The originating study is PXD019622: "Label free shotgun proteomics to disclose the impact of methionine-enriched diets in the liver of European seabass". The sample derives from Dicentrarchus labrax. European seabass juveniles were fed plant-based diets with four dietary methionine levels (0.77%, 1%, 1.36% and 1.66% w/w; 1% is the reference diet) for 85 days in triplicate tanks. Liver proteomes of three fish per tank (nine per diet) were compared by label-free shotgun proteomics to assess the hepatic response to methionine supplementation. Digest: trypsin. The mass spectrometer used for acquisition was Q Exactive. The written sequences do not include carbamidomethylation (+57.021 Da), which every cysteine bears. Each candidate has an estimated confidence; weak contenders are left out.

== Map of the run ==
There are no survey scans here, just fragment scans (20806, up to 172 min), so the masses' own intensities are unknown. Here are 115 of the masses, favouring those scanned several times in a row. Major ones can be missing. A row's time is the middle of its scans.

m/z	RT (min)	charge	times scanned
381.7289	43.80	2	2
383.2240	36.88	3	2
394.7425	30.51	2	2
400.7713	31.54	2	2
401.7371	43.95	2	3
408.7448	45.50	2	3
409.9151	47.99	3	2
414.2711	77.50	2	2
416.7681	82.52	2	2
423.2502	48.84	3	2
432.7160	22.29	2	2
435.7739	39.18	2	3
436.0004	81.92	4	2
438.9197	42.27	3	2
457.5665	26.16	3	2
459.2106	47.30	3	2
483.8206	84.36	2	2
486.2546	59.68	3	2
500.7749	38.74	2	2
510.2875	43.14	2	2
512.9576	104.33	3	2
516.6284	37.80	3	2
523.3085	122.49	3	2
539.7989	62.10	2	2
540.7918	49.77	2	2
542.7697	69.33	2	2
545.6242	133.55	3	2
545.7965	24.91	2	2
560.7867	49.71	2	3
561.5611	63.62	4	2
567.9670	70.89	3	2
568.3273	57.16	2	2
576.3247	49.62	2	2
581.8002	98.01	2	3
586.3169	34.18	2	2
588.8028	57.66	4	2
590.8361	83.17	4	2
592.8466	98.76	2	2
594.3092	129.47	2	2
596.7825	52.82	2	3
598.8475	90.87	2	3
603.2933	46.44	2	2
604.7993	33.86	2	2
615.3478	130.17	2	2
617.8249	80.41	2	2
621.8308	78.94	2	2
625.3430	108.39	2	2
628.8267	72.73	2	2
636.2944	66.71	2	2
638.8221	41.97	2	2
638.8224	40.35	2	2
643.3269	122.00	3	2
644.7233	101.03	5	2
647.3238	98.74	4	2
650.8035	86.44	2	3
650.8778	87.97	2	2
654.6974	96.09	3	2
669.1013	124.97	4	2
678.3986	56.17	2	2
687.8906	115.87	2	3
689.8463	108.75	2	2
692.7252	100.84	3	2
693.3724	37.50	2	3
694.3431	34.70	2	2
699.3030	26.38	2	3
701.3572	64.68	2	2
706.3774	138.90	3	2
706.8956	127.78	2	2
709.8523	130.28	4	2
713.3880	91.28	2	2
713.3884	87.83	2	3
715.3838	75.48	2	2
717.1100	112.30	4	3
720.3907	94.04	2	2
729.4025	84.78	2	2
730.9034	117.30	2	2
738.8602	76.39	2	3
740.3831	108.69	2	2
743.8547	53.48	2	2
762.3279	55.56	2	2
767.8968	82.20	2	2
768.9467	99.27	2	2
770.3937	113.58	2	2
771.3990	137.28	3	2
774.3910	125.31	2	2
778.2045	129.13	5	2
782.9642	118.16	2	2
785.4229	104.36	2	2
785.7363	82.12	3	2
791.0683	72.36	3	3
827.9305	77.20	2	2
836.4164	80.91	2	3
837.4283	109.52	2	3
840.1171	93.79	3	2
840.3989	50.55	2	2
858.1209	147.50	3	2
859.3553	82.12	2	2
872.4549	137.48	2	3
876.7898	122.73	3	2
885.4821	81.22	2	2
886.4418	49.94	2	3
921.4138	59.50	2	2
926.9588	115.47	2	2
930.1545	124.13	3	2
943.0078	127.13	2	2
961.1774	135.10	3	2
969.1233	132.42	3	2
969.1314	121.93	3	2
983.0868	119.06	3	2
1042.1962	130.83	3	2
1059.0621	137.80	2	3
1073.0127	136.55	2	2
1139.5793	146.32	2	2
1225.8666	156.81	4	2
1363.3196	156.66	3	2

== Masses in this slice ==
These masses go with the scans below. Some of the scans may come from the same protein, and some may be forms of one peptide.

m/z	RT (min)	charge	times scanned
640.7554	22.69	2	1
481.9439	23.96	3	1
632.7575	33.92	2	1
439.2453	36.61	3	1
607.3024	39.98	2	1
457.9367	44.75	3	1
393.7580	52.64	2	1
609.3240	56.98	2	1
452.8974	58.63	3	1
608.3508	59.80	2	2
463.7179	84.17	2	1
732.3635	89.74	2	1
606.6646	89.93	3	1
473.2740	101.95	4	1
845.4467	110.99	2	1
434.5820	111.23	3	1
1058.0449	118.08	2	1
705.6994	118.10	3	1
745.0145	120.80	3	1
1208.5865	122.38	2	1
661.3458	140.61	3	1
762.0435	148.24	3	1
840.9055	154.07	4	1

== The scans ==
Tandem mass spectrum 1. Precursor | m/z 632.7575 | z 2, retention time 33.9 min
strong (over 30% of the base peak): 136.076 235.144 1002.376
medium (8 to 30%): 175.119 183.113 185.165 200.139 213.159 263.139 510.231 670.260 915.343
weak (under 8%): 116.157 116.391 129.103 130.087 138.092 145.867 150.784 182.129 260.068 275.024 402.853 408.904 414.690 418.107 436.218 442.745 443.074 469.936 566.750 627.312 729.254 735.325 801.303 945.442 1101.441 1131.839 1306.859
Fragment assignments: 136.076 -> imm. Y | 235.144 -> a2 | 1002.376 -> y9 | 175.119 -> y1 | 263.139 -> b2 | 670.260 -> y5 | 510.231 -> y4 | 915.343 -> y8 | 1101.441 -> y10 | 801.303 -> y6
Interpretation: YVSGGMCGYDR (very high, 99%)

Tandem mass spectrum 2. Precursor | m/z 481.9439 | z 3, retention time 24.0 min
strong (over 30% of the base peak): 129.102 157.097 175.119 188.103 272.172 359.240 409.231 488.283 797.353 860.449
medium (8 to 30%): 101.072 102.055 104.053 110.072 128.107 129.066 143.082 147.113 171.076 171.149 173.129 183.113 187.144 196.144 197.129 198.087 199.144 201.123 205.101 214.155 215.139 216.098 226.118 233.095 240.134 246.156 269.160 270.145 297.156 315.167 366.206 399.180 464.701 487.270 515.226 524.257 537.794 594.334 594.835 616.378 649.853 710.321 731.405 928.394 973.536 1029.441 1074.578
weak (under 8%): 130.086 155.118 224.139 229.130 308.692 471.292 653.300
Fragment assignments: 488.283 -> y4 | 359.240 -> y3 | 175.119 -> y1 | 860.449 -> y7 | 731.405 -> y6 | 616.378 -> y5 | 1074.578 -> y9 | 102.055 -> imm. E | 649.853 -> y11-NH3²⁺ | 973.536 -> y8 | 537.794 -> y9²⁺ | 246.156 -> y2 | 366.206 -> y6²⁺ | 240.134 -> b2-NH3 | 101.072 -> imm. Q | 487.270 -> y8²⁺ | 594.835 -> y10²⁺ 13C | 594.334 -> y10²⁺ | 471.292 -> b4 | 308.692 -> y5²⁺ | 229.130 -> y2-NH3
Interpretation: KQITIEDKEIAR (very high, 99%)
Likely co-fragmented peptide: NTVVTMSGEDHPR, charge 3, m/z 481.56; its peaks: 216.098 -> b2 | 272.172 -> y2 | 315.167 -> b3 | 409.231 -> y3 | 524.257 -> y4 | 653.300 -> y5 | 710.321 -> y6 | 797.353 -> y7 | 928.394 -> y8 | 1029.441 -> y9

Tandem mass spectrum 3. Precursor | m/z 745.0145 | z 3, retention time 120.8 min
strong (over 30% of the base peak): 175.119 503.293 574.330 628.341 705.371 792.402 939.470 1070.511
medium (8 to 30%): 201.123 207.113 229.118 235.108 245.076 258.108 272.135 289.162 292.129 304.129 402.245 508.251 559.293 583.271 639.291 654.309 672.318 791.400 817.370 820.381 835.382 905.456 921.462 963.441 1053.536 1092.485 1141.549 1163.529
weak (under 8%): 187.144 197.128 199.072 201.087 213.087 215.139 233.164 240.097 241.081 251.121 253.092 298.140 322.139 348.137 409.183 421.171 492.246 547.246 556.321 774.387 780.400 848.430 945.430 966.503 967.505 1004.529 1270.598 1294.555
Fragment assignments: 792.402 -> y7 | 939.470 -> y8 | 574.330 -> y5 | 705.371 -> y6 | 1070.511 -> y9 | 503.293 -> y4 | 175.119 -> y1 | 654.309 -> b6-H2O | 817.370 -> b7-H2O | 1163.529 -> b10 | 258.108 -> internal-QE | 272.135 -> y2-NH3 | 672.318 -> b6 | 835.382 -> b7 | 1141.549 -> y10 | 289.162 -> y2 | 402.245 -> y3 | 963.441 -> b8 | 1092.485 -> b9 | 245.076 -> b2 | 583.271 -> b5-H2O | 292.129 -> internal-YQ | 207.113 -> internal-AY-CO | 235.108 -> internal-AY | 921.462 -> y8-H2O | 492.246 -> internal-KEAY | 556.321 -> y5-H2O | 215.139 -> internal-TL | 1294.555 -> b11 | 421.171 -> internal-YQE | 1270.598 -> y11 | 201.087 -> internal-EA | 197.128 -> internal-TL-H2O | 240.097 -> internal-QE-H2O | 187.144 -> internal-TL-CO | 774.387 -> y7-H2O
Interpretation: EDVKEAYQEAMFSMATLNR (very high, 99%)

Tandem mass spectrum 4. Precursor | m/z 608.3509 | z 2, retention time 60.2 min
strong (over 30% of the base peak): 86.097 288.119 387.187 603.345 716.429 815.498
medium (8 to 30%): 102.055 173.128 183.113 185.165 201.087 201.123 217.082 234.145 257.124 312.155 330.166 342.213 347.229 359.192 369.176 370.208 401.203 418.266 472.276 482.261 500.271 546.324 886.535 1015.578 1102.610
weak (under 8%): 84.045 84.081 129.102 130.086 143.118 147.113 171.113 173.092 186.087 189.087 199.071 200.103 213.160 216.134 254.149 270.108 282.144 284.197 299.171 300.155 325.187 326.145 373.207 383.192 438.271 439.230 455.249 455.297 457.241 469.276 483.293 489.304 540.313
Fragment assignments: 86.097 -> imm. L/I | 603.345 -> y7 | 716.429 -> y8 | 288.119 -> internal-SEA | 387.187 -> internal-SEAV | 815.498 -> y9 | 401.203 -> b4 | 201.123 -> b2 | 312.155 -> b3-H2O | 886.535 -> y10 | 234.145 -> y2 | 546.324 -> y6 | 183.113 -> b2-H2O | 173.128 -> a2 | 257.124 -> internal-GGAA | 217.082 -> internal-SE | 102.055 -> imm. E | 347.229 -> y3 | 500.271 -> b5 | 201.087 -> internal-EA | 330.166 -> b3 | 418.266 -> y4 | 1102.610 -> y12 | 185.165 -> internal-VI-CO | 472.276 -> y5-NH3 | 482.261 -> b5-H2O | 1015.578 -> y11 | 300.155 -> internal-EAV | 199.071 -> internal-SE-H2O | 147.113 -> y1 | 383.192 -> b4-H2O | 489.304 -> y5 | 129.102 -> y1-H2O | 270.108 -> internal-SEA-H2O | 171.113 -> internal-AV | 213.160 -> internal-VI | 143.118 -> internal-AV-CO | 84.045 -> imm. E-H2O | 373.207 -> a4 | 173.092 -> internal-EA-CO | 84.081 -> imm. K-NH3 | 284.197 -> internal-AVI | 186.087 -> internal-GGA | 216.134 -> y2-H2O | 282.144 -> internal-EAV-H2O | 299.171 -> internal-IGGA | 189.087 -> internal-SE-CO | 130.086 -> y1-NH3 | 200.103 -> internal-GAA
Interpretation: ISEAVIGGAALSK (very high, 99%)

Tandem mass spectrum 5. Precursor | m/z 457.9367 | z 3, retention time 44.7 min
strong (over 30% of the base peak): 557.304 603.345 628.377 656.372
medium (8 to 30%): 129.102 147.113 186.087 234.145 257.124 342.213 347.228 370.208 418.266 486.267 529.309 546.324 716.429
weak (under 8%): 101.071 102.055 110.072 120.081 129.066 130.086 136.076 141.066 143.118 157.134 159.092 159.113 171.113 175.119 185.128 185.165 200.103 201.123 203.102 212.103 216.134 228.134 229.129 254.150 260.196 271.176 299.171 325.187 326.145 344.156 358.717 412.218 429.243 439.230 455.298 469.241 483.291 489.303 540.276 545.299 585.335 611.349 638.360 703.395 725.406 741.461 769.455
Compared with scan 4, the neutral mass is about 156.10 Da heavier. Shared peaks include that scan's y1, y2, y3, y4, y5, y6, y7 and y8. Moved by the same mass: that scan's b3 to 486.267 (b4 here), b4 to 557.304 (b5 here), b5 to 656.372 (b6 here).
Fragment assignments: 656.372 -> b6 | 557.304 -> b5 | 603.345 -> y7 | 628.377 -> a6 | 486.267 -> b4 | 716.429 -> y8 | 234.145 -> y2 | 257.124 -> internal-GGAA | 546.324 -> y6 | 529.309 -> a5 | 347.228 -> y3 | 129.102 -> y1-H2O | 418.266 -> y4 | 147.113 -> y1 | 186.087 -> internal-GGA | 171.113 -> internal-AV | 130.086 -> y1-NH3 | 489.303 -> y5 | 200.103 -> internal-GAA | 216.134 -> y2-H2O | 585.335 -> y7-H2O | 769.455 -> b7 | 741.461 -> a7 | 143.118 -> internal-AV-CO | 157.134 -> internal-AL-CO | 299.171 -> internal-IGGA | 228.134 -> internal-IGG | 201.123 -> y4-NH3²⁺ | 185.128 -> internal-AL | 129.066 -> internal-GA | 469.241 -> b4-NH3 | 358.717 -> y8²⁺ | 102.055 -> imm. E | 638.360 -> b6-H2O | 540.276 -> b5-NH3 | 101.071 -> internal-GA-CO
Interpretation: RISEAVIGGAALSK (very high, 99%)

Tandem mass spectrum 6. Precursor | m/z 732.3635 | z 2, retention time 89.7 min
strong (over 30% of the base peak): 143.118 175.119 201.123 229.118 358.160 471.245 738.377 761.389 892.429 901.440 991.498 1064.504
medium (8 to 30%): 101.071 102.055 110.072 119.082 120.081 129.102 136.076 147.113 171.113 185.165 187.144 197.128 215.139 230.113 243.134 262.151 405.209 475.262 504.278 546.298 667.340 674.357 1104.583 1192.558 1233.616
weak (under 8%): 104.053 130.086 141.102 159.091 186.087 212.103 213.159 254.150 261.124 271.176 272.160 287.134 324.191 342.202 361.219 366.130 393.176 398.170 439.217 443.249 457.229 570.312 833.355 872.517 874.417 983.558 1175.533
Fragment assignments: 901.440 -> y7 | 1064.504 -> y8 | 143.118 -> a2 | 738.377 -> y6 | 175.119 -> y1 | 136.076 -> imm. Y | 667.340 -> y5 | 171.113 -> b2 | 504.278 -> y4 | 101.071 -> imm. Q | 1192.558 -> y9 | 102.055 -> imm. E | 405.209 -> y3 | 272.160 -> b3 | 254.150 -> b3-H2O | 393.176 -> internal-TQY | 398.170 -> internal-YYA | 1175.533 -> y9-NH3 | 287.134 -> y2-NH3
Interpretation: GITQYYAYVTER (very high, 99%)

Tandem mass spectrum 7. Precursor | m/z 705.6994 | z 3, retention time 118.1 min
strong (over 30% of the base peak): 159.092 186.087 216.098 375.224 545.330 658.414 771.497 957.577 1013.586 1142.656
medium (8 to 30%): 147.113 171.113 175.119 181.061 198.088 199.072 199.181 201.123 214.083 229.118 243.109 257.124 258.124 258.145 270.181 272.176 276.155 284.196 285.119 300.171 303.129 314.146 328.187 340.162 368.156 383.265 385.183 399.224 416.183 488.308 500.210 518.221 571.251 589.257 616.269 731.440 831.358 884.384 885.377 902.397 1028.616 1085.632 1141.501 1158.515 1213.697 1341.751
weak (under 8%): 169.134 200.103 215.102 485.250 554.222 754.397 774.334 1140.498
Fragment assignments: 658.414 -> y6 | 159.092 -> imm. W | 545.330 -> y5 | 771.497 -> y7 | 216.098 -> b2 | 957.577 -> y8 | 1142.656 -> y11 | 375.224 -> y3 | 186.087 -> internal-GQ | 276.155 -> y2 | 1085.632 -> y10 | 272.176 -> internal-WI-CO | 147.113 -> y1 | 229.118 -> internal-VE | 831.358 -> b10 | 258.145 -> y2-H2O | 1213.697 -> y12 | 257.124 -> internal-AGQ | 1158.515 -> b15 | 589.257 -> b7 | 199.072 -> b2-NH3 | 284.196 -> internal-IIG | 201.123 -> internal-VE-CO | 303.129 -> b3 | 488.308 -> y4 | 300.171 -> internal-WI | 399.224 -> internal-GIVE | 1341.751 -> y14 | 500.210 -> b6-H2O | 243.109 -> internal-GQG | 518.221 -> b6 | 198.088 -> b2-H2O | 314.146 -> internal-AGQG | 258.124 -> internal-AW | 1028.616 -> y9 | 285.119 -> b3-H2O | 270.181 -> internal-GIV | 383.265 -> internal-IGIV | 902.397 -> b11 | 885.377 -> b11-NH3 | 884.384 -> b11-H2O | 571.251 -> b7-H2O | 171.113 -> internal-IG | 774.334 -> b9 | 200.103 -> internal-GAA | 1140.498 -> b15-H2O
Interpretation: SQSSGAAGQGAAGGAWIIGIVEK (very high, 99%)

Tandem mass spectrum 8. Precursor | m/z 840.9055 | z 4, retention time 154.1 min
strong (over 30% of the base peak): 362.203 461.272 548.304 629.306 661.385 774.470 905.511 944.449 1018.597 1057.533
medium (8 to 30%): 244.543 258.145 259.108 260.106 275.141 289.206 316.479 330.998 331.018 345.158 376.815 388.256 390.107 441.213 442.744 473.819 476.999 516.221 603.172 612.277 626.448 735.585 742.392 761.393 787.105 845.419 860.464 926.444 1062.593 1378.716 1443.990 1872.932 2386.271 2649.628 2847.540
Fragment assignments: 548.304 -> y5 | 905.511 -> y8 | 774.470 -> y7 | 362.203 -> y3 | 661.385 -> y6 | 944.449 -> b9 | 1018.597 -> y9 | 1057.533 -> b10 | 629.306 -> b6 | 461.272 -> y4 | 612.277 -> b6-NH3 | 390.107 -> internal-CDN | 258.145 -> y2-NH3 | 742.392 -> b7 | 260.106 -> internal-AMG | 926.444 -> b9-H2O | 1378.716 -> y12 | 345.158 -> b3
Interpretation: IACANVLSDLYAMGITECDNMLMLLSVSQK (high, 90%)

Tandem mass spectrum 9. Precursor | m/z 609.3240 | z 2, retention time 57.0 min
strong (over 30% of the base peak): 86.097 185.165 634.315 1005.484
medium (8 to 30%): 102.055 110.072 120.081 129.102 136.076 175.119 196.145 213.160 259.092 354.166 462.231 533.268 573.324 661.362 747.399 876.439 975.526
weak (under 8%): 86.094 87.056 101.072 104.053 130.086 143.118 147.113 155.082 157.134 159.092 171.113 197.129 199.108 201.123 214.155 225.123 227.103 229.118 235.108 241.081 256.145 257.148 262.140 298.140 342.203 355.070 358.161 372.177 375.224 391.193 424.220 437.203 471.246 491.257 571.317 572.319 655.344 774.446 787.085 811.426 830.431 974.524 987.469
Fragment assignments: 86.097 -> imm. L/I | 185.165 -> a2 | 634.315 -> y6 | 1005.484 -> y9 | 213.160 -> b2 | 747.399 -> y7 | 533.268 -> y5 | 175.119 -> y1 | 462.231 -> y4 | 876.439 -> y8 | 259.092 -> internal-EE | 354.166 -> internal-EEL-H2O | 102.055 -> imm. E | 342.203 -> b3 | 358.161 -> internal-VEE | 391.193 -> y3 | 471.246 -> b4 | 201.123 -> internal-VE-CO | 229.118 -> internal-VE | 241.081 -> internal-EE-H2O | 987.469 -> y9-H2O | 372.177 -> internal-EEL
Interpretation: LVEELTAATDR (very high, 99%)

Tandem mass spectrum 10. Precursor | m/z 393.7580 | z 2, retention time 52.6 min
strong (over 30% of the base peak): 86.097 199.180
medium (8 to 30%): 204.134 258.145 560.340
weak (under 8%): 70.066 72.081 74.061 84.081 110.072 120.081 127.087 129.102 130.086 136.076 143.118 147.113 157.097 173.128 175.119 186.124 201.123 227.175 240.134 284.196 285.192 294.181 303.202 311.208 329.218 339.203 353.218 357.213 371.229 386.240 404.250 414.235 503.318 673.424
Fragment assignments: 86.097 -> imm. L/I | 199.180 -> a2 | 560.340 -> y6 | 204.134 -> y2 | 258.145 -> internal-GVT | 404.250 -> y4 | 303.202 -> y3 | 240.134 -> internal-GVT-H2O | 227.175 -> b2 | 129.102 -> y1-H2O | 72.081 -> imm. V | 673.424 -> y7 | 147.113 -> y1 | 84.081 -> imm. K-NH3 | 186.124 -> y2-H2O | 284.196 -> b3 | 357.213 -> internal-GVTV | 201.123 -> internal-VT | 503.318 -> y5 | 173.128 -> internal-VT-CO | 130.086 -> y1-NH3 | 74.061 -> imm. T | 285.192 -> y3-H2O | 157.097 -> internal-GV | 386.240 -> y4-H2O | 371.229 -> internal-LGVT
Interpretation: LLGVTVGK (very high, 99%)

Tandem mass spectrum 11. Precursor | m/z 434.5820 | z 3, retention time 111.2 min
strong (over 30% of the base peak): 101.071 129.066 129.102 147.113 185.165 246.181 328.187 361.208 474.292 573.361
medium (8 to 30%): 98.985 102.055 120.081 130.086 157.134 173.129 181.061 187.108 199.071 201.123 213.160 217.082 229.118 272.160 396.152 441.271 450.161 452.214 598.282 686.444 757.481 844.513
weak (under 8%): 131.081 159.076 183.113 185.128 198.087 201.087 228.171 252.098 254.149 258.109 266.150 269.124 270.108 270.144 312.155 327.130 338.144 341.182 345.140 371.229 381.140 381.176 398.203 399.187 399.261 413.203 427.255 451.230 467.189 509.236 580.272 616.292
Fragment assignments: 246.181 -> y2 | 573.361 -> y5 | 474.292 -> y4 | 101.071 -> a2 | 147.113 -> y1 | 328.187 -> internal-VLD | 129.066 -> b2 | 361.208 -> y3 | 129.102 -> y1-H2O | 185.165 -> internal-LV-CO | 102.055 -> imm. E | 173.129 -> internal-SL-CO | 686.444 -> y6 | 130.086 -> y1-NH3 | 213.160 -> internal-LV | 199.071 -> internal-ES-H2O | 229.118 -> internal-LD | 844.513 -> y8 | 201.123 -> internal-SL | 598.282 -> b7-H2O | 157.134 -> internal-AL-CO | 272.160 -> internal-LSA | 441.271 -> internal-LVLD | 757.481 -> y7 | 217.082 -> internal-ES | 228.171 -> y2-H2O | 258.109 -> b3 | 427.255 -> internal-VLDV | 201.087 -> internal-AE | 185.128 -> internal-AL | 254.149 -> internal-LSA-H2O | 371.229 -> internal-SALV | 159.076 -> internal-SA | 345.140 -> b4 | 327.130 -> b4-H2O | 131.081 -> internal-SA-CO | 616.292 -> b7 | 183.113 -> internal-SL-H2O
Interpretation: GAESLSALVLDVK (very high, 99%)

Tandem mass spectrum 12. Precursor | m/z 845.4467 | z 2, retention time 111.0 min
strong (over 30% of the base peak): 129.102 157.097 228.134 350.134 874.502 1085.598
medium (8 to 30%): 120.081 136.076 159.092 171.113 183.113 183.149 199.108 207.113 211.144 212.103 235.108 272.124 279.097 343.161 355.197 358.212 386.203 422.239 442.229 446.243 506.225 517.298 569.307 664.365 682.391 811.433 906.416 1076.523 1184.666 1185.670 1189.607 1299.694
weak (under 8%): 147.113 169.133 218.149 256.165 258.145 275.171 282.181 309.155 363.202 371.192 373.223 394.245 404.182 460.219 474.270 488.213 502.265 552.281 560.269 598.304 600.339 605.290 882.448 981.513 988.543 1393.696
Fragment assignments: 1085.598 -> y9 | 874.502 -> y7 | 350.134 -> internal-AYD | 157.097 -> b2 | 129.102 -> a2 | 228.134 -> b3 | 136.076 -> imm. Y | 664.365 -> y5 | 212.103 -> internal-PN | 517.298 -> y4 | 207.113 -> internal-AY-CO | 506.225 -> b5 | 279.097 -> internal-YD | 422.239 -> internal-PNPI | 183.149 -> internal-PI-CO | 569.307 -> internal-PNPIF | 235.108 -> internal-AY | 1299.694 -> y11 | 171.113 -> internal-VA | 211.144 -> internal-PI | 386.203 -> y3-H2O | 1185.670 -> y10 13C | 682.391 -> internal-PNPIFL | 120.081 -> imm. F | 1184.666 -> y10 | 358.212 -> internal-PIF | 371.192 -> internal-LEQ | 488.213 -> b5-H2O | 147.113 -> y1 | 600.339 -> internal-PIFLE | 605.290 -> b6 | 275.171 -> y2 | 988.543 -> y8 | 309.155 -> internal-PNP | 258.145 -> y2-NH3
Interpretation: GVAYDVPNPIFLEQK (very high, 99%)

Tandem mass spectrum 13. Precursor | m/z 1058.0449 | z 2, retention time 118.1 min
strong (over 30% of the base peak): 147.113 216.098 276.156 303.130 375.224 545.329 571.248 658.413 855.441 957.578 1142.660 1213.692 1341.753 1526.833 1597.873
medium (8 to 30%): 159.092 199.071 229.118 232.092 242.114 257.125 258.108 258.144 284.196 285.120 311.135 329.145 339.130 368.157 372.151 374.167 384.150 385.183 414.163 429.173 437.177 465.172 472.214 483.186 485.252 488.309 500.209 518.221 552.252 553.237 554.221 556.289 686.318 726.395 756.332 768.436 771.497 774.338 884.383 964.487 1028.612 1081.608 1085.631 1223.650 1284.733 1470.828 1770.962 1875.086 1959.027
The same neutral mass as scan 7, in a different charge state and at about the same time. Recurring here: scan 7's y6, y7, y8, y9, y10, y11, y12 and y14.
Fragment assignments: 545.329 -> y5 | 658.413 -> y6 | 1341.753 -> y14 | 1526.833 -> y16 | 375.224 -> y3 | 1142.660 -> y11 | 216.098 -> b2 | 1213.692 -> y12 | 303.130 -> b3 | 957.578 -> y8 | 147.113 -> y1 | 1597.873 -> y17 | 571.248 -> b7-H2O | 276.156 -> y2 | 500.209 -> b6-H2O | 1085.631 -> y10 | 771.497 -> y7 | 1284.733 -> y13 | 258.144 -> y2-H2O | 429.173 -> b5-H2O | 159.092 -> imm. W | 372.151 -> b4-H2O | 884.383 -> b11-H2O | 285.120 -> b3-H2O | 488.309 -> y4 | 232.092 -> internal-SSG | 1028.612 -> y9 | 229.118 -> internal-VE | 284.196 -> internal-IIG | 774.338 -> b9 | 518.221 -> b6 | 199.071 -> b2-NH3 | 756.332 -> b9-H2O | 257.125 -> internal-AGQ
Interpretation: SQSSGAAGQGAAGGAWIIGIVEK (very high, 99%)

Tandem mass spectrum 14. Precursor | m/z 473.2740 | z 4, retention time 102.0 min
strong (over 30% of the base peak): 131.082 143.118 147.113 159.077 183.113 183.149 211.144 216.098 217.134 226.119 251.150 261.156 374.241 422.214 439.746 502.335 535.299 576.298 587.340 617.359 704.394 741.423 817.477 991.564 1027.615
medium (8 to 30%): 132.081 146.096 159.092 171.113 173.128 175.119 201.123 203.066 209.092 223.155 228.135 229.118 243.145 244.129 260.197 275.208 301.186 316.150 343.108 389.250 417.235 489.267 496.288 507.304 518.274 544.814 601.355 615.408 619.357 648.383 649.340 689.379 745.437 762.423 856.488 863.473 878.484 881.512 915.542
Fragment assignments: 576.298 -> y5 | 439.746 -> b9²⁺ | 131.082 -> y2²⁺ | 147.113 -> y1 | 422.214 -> internal-GNIH | 261.156 -> y2 | 216.098 -> internal-TGG | 374.241 -> y3 | 741.423 -> b8 | 991.564 -> b10 | 496.288 -> b10²⁺ | 689.379 -> y6 | 228.135 -> internal-GGL | 489.267 -> y4 | 243.145 -> y2-H2O | 244.129 -> y2-NH3 | 601.355 -> b12²⁺ | 316.150 -> internal-LSD | 878.484 -> b9 | 544.814 -> b11²⁺
Interpretation: KTGGLGNIHIPLLSDLNK (very high, 99%)

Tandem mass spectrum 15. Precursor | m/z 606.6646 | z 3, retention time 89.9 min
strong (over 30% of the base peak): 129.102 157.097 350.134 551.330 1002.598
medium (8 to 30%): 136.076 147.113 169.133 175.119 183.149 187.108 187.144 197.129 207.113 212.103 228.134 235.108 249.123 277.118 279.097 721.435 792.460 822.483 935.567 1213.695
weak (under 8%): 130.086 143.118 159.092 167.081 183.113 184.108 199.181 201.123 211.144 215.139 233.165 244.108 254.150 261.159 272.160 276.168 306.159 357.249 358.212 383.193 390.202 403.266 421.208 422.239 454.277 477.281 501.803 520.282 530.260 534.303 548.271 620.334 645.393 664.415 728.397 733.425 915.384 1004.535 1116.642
Relative to scan 12, the neutral mass is about 128.09 Da heavier. The peaks in common include that scan's b2, b3 and y1. Shifted by that mass: scan 12's y2 to 403.266 (y3 here), y4 to 645.393 (y5 here), y5 to 792.460 (y6 here), y7 to 1002.598 (y8 here), y8 to 1116.642 (y9 here).
Fragment assignments: 129.102 -> a2 | 1002.598 -> y8 | 157.097 -> b2 | 350.134 -> internal-AYD | 136.076 -> imm. Y | 1213.695 -> y10 | 792.460 -> y6 | 228.134 -> b3 | 147.113 -> y1 | 390.202 -> internal-FLE | 645.393 -> y5 | 501.803 -> y8²⁺ | 130.086 -> y1-NH3 | 1116.642 -> y9 | 422.239 -> internal-PNPI | 358.212 -> internal-PIF | 728.397 -> internal-PIFLEQ | 403.266 -> y3
Interpretation: GVAYDVPNPIFLEQKK (very high, 99%)

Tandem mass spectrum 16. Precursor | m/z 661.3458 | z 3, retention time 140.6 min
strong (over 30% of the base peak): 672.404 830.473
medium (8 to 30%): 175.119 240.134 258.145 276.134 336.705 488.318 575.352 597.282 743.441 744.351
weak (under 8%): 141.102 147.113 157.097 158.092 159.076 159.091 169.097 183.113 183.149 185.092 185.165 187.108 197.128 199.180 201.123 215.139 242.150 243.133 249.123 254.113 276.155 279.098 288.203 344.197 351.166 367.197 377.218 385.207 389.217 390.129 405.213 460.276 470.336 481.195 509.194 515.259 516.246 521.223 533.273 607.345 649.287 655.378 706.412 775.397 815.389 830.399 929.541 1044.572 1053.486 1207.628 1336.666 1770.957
Fragment assignments: 672.404 -> y6 | 830.473 -> y8 | 575.352 -> y5 | 336.705 -> y6²⁺ | 240.134 -> b3-H2O | 743.441 -> y7 | 175.119 -> y1 | 276.134 -> internal-FQ | 258.145 -> b3 | 488.318 -> y4 | 187.108 -> internal-VS | 243.133 -> internal-LE | 929.541 -> y9 | 279.098 -> internal-YD | 1053.486 -> b9 | 185.092 -> internal-PS | 159.076 -> internal-SA | 385.207 -> internal-PSSL | 157.097 -> internal-PS-CO | 389.217 -> internal-IFQ | 242.150 -> internal-QL | 775.397 -> b7 | 405.213 -> b4 | 158.092 -> y1-NH3 | 1044.572 -> y10 | 516.246 -> b5-NH3 | 515.259 -> b5-H2O | 183.113 -> internal-SI-H2O | 377.218 -> a4 | 288.203 -> y2 | 1207.628 -> y11 | 141.102 -> internal-AP-CO | 521.223 -> internal-LEYD | 655.378 -> y6-NH3 | 215.139 -> internal-LE-CO | 533.273 -> b5 | 1336.666 -> y12 | 169.097 -> internal-AP | 201.123 -> internal-SI
Interpretation: GSIFQLEYDVSAPSSLLR (very high, 99%)

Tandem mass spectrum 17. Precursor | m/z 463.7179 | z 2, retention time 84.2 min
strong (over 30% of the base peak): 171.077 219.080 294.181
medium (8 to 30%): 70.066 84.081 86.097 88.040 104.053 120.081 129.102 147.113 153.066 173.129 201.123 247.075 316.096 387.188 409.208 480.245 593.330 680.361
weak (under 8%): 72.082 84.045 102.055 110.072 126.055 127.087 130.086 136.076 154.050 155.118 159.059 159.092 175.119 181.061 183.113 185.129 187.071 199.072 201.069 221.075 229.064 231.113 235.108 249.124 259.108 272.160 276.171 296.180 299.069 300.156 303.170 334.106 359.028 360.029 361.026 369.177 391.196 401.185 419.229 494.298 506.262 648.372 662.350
Fragment assignments: 219.080 -> a2 | 294.181 -> y2 | 680.361 -> y6 | 129.102 -> y1-H2O | 86.097 -> imm. L/I | 147.113 -> y1 | 120.081 -> imm. F | 247.075 -> b2 | 480.245 -> y4 | 201.123 -> internal-SL | 104.053 -> imm. M | 173.129 -> internal-SL-CO | 409.208 -> y3 | 84.081 -> imm. K-NH3 | 593.330 -> y5 | 387.188 -> internal-SLAD | 88.040 -> a1 | 316.096 -> b3-H2O | 130.086 -> y1-NH3 | 276.171 -> y2-H2O | 334.106 -> b3 | 300.156 -> internal-LAD | 272.160 -> internal-SLA | 229.064 -> b2-H2O | 391.196 -> y3-H2O | 662.350 -> y6-H2O | 187.071 -> internal-AD | 183.113 -> internal-SL-H2O | 185.129 -> internal-LA
Interpretation: DMSLADFK (very high, 99%)

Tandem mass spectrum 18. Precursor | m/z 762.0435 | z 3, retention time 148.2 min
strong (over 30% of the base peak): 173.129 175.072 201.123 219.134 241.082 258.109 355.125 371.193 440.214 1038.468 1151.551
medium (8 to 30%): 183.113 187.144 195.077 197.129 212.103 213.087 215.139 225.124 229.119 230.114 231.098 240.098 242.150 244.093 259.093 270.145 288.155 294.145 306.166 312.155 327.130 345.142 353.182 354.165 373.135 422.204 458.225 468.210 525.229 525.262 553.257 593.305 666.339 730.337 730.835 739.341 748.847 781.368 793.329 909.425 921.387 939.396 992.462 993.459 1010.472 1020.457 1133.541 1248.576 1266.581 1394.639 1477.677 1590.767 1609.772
Fragment assignments: 219.134 -> y2 | 355.125 -> b3-H2O | 258.109 -> internal-QE | 241.082 -> b2-H2O | 175.072 -> internal-SS | 1038.468 -> b9 | 201.123 -> y2-H2O | 1151.551 -> b10 | 371.193 -> internal-LQE | 1020.457 -> b9-H2O | 1133.541 -> b10-H2O | 215.139 -> internal-TL | 1266.581 -> b11 | 739.341 -> b13-H2O²⁺ | 244.093 -> internal-EN | 242.150 -> internal-LQ | 230.114 -> internal-QT | 288.155 -> y3-H2O | 939.396 -> b8 | 373.135 -> b3 | 1477.677 -> b13-H2O | 187.144 -> internal-TL-CO | 1248.576 -> b11-H2O | 240.098 -> internal-QE-H2O | 231.098 -> a2 | 921.387 -> b8-H2O | 306.166 -> y3 | 212.103 -> internal-QT-H2O | 458.225 -> internal-LDQT | 468.210 -> b4-H2O | 345.142 -> a3 | 259.093 -> b2 | 1010.472 -> a9 | 229.119 -> internal-LD | 1394.639 -> b12 | 353.182 -> internal-LQE-H2O | 197.129 -> internal-TL-H2O | 1590.767 -> b14-H2O | 525.229 -> b5-H2O | 793.329 -> b7-H2O
Interpretation: EENLGMHQVLDQTLQELSSL (high, 90%)

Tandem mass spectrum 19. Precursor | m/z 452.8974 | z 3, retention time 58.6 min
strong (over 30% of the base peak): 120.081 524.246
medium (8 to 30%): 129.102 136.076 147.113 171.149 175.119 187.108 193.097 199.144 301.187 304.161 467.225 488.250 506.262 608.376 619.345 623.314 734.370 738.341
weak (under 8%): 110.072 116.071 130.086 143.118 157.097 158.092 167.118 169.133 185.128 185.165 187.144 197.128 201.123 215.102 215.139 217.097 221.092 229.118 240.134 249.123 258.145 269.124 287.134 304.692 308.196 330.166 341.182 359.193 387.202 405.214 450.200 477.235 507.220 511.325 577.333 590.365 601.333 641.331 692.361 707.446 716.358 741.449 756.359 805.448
Fragment assignments: 524.246 -> y4 | 120.081 -> imm. F | 734.370 -> b6 | 175.119 -> y1 | 623.314 -> y5 | 738.341 -> y6 | 129.102 -> internal-VG-CO | 488.250 -> b4-H2O | 136.076 -> imm. Y | 506.262 -> b4 | 187.108 -> internal-DV-CO | 467.225 -> y3 | 304.161 -> y2 | 193.097 -> internal-GY-CO | 619.345 -> b5 | 240.134 -> b2-H2O | 287.134 -> y2-NH3 | 258.145 -> b2 | 405.214 -> b3 | 229.118 -> internal-ID | 221.092 -> internal-GY | 716.358 -> b6-H2O | 197.128 -> internal-TI-H2O | 157.097 -> internal-VG | 158.092 -> y1-NH3 | 507.220 -> y4-NH3 | 387.202 -> b3-H2O | 201.123 -> internal-ID-CO | 249.123 -> internal-FT | 215.102 -> internal-DV | 187.144 -> internal-TI-CO | 215.139 -> internal-TI | 601.333 -> b5-H2O | 477.235 -> internal-FTID | 450.200 -> y3-NH3 | 330.166 -> internal-TID
Interpretation: KEFTIDVGYER (very high, 99%)
Likely co-fragmented peptide: VVVPPLPGK, charge 2, m/z 453.29; its peaks: 147.113 -> y1 | 199.144 -> b2 | 301.187 -> y3 | 511.325 -> y5 | 608.376 -> y6 | 707.446 -> y7

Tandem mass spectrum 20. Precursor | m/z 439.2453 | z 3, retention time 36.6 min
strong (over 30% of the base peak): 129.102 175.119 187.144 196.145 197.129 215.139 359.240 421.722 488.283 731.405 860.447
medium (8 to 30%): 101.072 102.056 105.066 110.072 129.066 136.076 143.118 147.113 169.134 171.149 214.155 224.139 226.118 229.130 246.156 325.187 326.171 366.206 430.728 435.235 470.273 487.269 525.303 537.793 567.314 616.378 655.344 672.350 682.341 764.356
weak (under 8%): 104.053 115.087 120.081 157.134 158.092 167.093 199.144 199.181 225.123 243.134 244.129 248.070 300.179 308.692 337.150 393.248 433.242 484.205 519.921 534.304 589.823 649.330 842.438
Relative to scan 2, this peptide measures about 128.10 Da lighter. Shared peaks include scan 2's y4, y5, y5²⁺, y6, y6²⁺, y7, y8²⁺ and y9²⁺.
Fragment assignments: 187.144 -> internal-IT-CO | 488.283 -> y4 | 197.129 -> internal-IT-H2O | 359.240 -> y3 | 860.447 -> y7 | 421.722 -> y7-H2O²⁺ | 175.119 -> y1 | 731.405 -> y6 | 215.139 -> internal-IT | 616.378 -> y5 | 246.156 -> y2 | 214.155 -> a2 | 537.793 -> y9²⁺ | 325.187 -> b3-H2O | 224.139 -> b2-H2O | 102.056 -> imm. E | 487.269 -> y8²⁺ | 101.072 -> a1 | 326.171 -> b3-NH3 | 430.728 -> y7²⁺ | 366.206 -> y6²⁺ | 682.341 -> b6-H2O | 567.314 -> b5-H2O | 470.273 -> y4-H2O | 229.130 -> y2-NH3 | 308.692 -> y5²⁺ | 433.242 -> parent-H2O³⁺ | 243.134 -> internal-IE | 158.092 -> y1-NH3 | 842.438 -> y7-H2O | 244.129 -> internal-DK | 225.123 -> b2-NH3 | 300.179 -> y5-NH3²⁺
Interpretation: QITIEDKEIAR (very high, 99%)

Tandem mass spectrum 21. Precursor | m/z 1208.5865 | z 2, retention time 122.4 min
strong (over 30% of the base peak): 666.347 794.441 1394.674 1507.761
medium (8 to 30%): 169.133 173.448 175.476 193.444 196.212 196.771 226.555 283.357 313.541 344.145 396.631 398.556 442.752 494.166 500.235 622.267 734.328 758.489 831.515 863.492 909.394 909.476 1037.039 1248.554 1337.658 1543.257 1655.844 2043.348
Fragment assignments: 666.347 -> y6 | 1394.674 -> y13 | 794.441 -> y7 | 1507.761 -> y14 | 344.145 -> internal-DDL | 1337.658 -> y12 | 909.476 -> y8 | 500.235 -> b5 | 909.394 -> b8
Interpretation: GVDDLDFFIGDEAIDKPSYATK (high, 90%)

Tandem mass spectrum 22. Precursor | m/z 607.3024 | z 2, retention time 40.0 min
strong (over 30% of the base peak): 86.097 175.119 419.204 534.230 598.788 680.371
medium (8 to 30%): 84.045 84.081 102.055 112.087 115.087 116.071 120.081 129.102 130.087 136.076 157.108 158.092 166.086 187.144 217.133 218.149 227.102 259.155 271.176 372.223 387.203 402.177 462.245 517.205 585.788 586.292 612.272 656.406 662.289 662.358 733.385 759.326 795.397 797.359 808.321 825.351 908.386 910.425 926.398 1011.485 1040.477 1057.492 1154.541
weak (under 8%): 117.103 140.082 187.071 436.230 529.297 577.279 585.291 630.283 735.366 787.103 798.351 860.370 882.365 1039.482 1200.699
Fragment assignments: 175.119 -> y1 | 534.230 -> b4 | 598.788 -> parent-NH3²⁺ | 680.371 -> y5 | 86.097 -> imm. L/I | 419.204 -> b3 | 795.397 -> y6 | 136.076 -> imm. Y | 112.087 -> imm. R-NH3 | 157.108 -> y1-H2O | 517.205 -> b4-NH3 | 662.289 -> b5 | 926.398 -> b7 | 158.092 -> y1-NH3 | 1011.485 -> a8 | 271.176 -> y2-NH3 | 825.351 -> b6 | 1057.492 -> y8 | 120.081 -> imm. F | 910.425 -> y7 | 372.223 -> y3-NH3 | 797.359 -> a6 | 84.045 -> imm. Q-NH3 | 908.386 -> b7-H2O | 402.177 -> b3-NH3 | 662.358 -> y5-H2O | 808.321 -> b6-NH3 | 1039.482 -> b8
Interpretation: RFDDQYTLR (very high, 99%)

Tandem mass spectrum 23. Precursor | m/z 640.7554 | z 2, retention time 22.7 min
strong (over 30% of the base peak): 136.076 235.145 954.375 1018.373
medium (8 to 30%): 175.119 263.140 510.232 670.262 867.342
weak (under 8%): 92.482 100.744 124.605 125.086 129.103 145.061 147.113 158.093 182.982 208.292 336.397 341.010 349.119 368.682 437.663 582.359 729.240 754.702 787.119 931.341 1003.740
Against scan 1, the neutral mass is about 16.00 Da heavier. Shared peaks include that scan's b2, y1, y4 and y5. Moved by the same mass: that scan's y8 to 931.341, y9 to 1018.373.
Fragment assignments: 136.076 -> imm. Y | 235.145 -> a2 | 954.375 -> y9-CH4SO | 1018.373 -> y9 | 263.140 -> b2 | 175.119 -> y1 | 670.262 -> y5 | 510.232 -> y4 | 867.342 -> y8-CH4SO | 931.341 -> y8 | 145.061 -> internal-SG | 437.663 -> y7²⁺ | 158.093 -> y1-NH3 | 349.119 -> internal-SGGM[+15.9949]
Interpretation: YVSGGM[+15.9949]CGYDR (very high, 99%)

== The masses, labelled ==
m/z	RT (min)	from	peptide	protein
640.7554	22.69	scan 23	YVSGGM[+15.9949]CGYDR	sec14l7
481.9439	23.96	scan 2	KQITIEDKEIAR	Flotillin (A0A8P4KI06)
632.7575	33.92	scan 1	YVSGGMCGYDR	sec14l7
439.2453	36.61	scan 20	QITIEDKEIAR	Flotillin (A0A8P4KI06)
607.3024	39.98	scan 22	RFDDQYTLR	Signal peptidase complex subunit 2 (A0A8P4KD17)
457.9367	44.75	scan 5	RISEAVIGGAALSK	Thymidine phosphorylase (A0A8P4GJB3)
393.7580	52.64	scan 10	LLGVTVGK	Lanosterol 14-alpha demethylase (A0A8P4K4J6)
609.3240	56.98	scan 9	LVEELTAATDR	rufy1
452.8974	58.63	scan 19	KEFTIDVGYER	Actin-related protein 3 (A0A8C4HAY6)
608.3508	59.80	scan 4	ISEAVIGGAALSK	Thymidine phosphorylase (A0A8P4GJB3)
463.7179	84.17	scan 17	DMSLADFK	Thioredoxin-dependent peroxide reductase, mitochondrial (A0A8C4GLM6)
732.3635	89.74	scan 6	GITQYYAYVTER	RNA helicase (A0A8C4E7A0)
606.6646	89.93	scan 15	GVAYDVPNPIFLEQKK	Lanosterol 14-alpha demethylase (A0A8P4K4J6)
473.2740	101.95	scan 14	KTGGLGNIHIPLLSDLNK	Thioredoxin-dependent peroxide reductase, mitochondrial (A0A8C4GLM6)
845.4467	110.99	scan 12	GVAYDVPNPIFLEQK	Lanosterol 14-alpha demethylase (A0A8P4K4J6)
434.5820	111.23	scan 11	GAESLSALVLDVK	Thymidine phosphorylase (A0A8P4GJB3)
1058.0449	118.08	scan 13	SQSSGAAGQGAAGGAWIIGIVEK	selenide, water dikinase (A0A8C4E5E9)
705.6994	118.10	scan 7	SQSSGAAGQGAAGGAWIIGIVEK	selenide, water dikinase (A0A8C4E5E9)
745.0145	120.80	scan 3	EDVKEAYQEAMFSMATLNR	selenide, water dikinase (A0A8C4E5E9)
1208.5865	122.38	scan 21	GVDDLDFFIGDEAIDKPSYATK	a variant or close relative of Actin-related protein 3 (A0A8C4HAY6)
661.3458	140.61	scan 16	GSIFQLEYDVSAPSSLLR	sec14l7
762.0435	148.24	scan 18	EENLGMHQVLDQTLQELSSL	a variant or close relative of tpm4a
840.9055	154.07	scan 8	IACANVLSDLYAMGITECDNMLMLLSVSQK	selenide, water dikinase (A0A8C4E5E9)

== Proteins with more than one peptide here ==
- Scans 1, 16 and 23: 2 peptides of SEC14-like protein 2 (sec14l7, A0A8C4DZT9). These scans cover residues 84-94 and 288-305 of its 399 residues.
- Scans 2 and 20: 2 peptides of Flotillin (LOC127363465, A0A8P4KI06). These scans cover residues 311-322 of its 475 residues.
- Scans 3, 7, 8 and 13: 3 peptides of selenide, water dikinase (A0A8C4E5E9). These scans cover residues 119-148, 248-266 and 359-381 of its 421 residues.
- Scans 4, 5 and 11: 3 peptides of Thymidine phosphorylase (A0A8P4GJB3). These scans cover residues 190-202 and 296-309 of its 449 residues.
- Scans 10, 12 and 15: 3 peptides of Lanosterol 14-alpha demethylase (A0A8P4K4J6). These scans cover residues 19-26 and 145-160 of its 506 residues.
- Scans 14 and 17: 2 peptides of Thioredoxin-dependent peroxide reductase, mitochondrial (A0A8C4GLM6). These scans cover residues 72-79 and 137-154 of its 243 residues.
- Scans 19 and 21: 2 peptides of Actin-related protein 3 (LOC127366200, A0A8C4HAY6) or of its close relatives.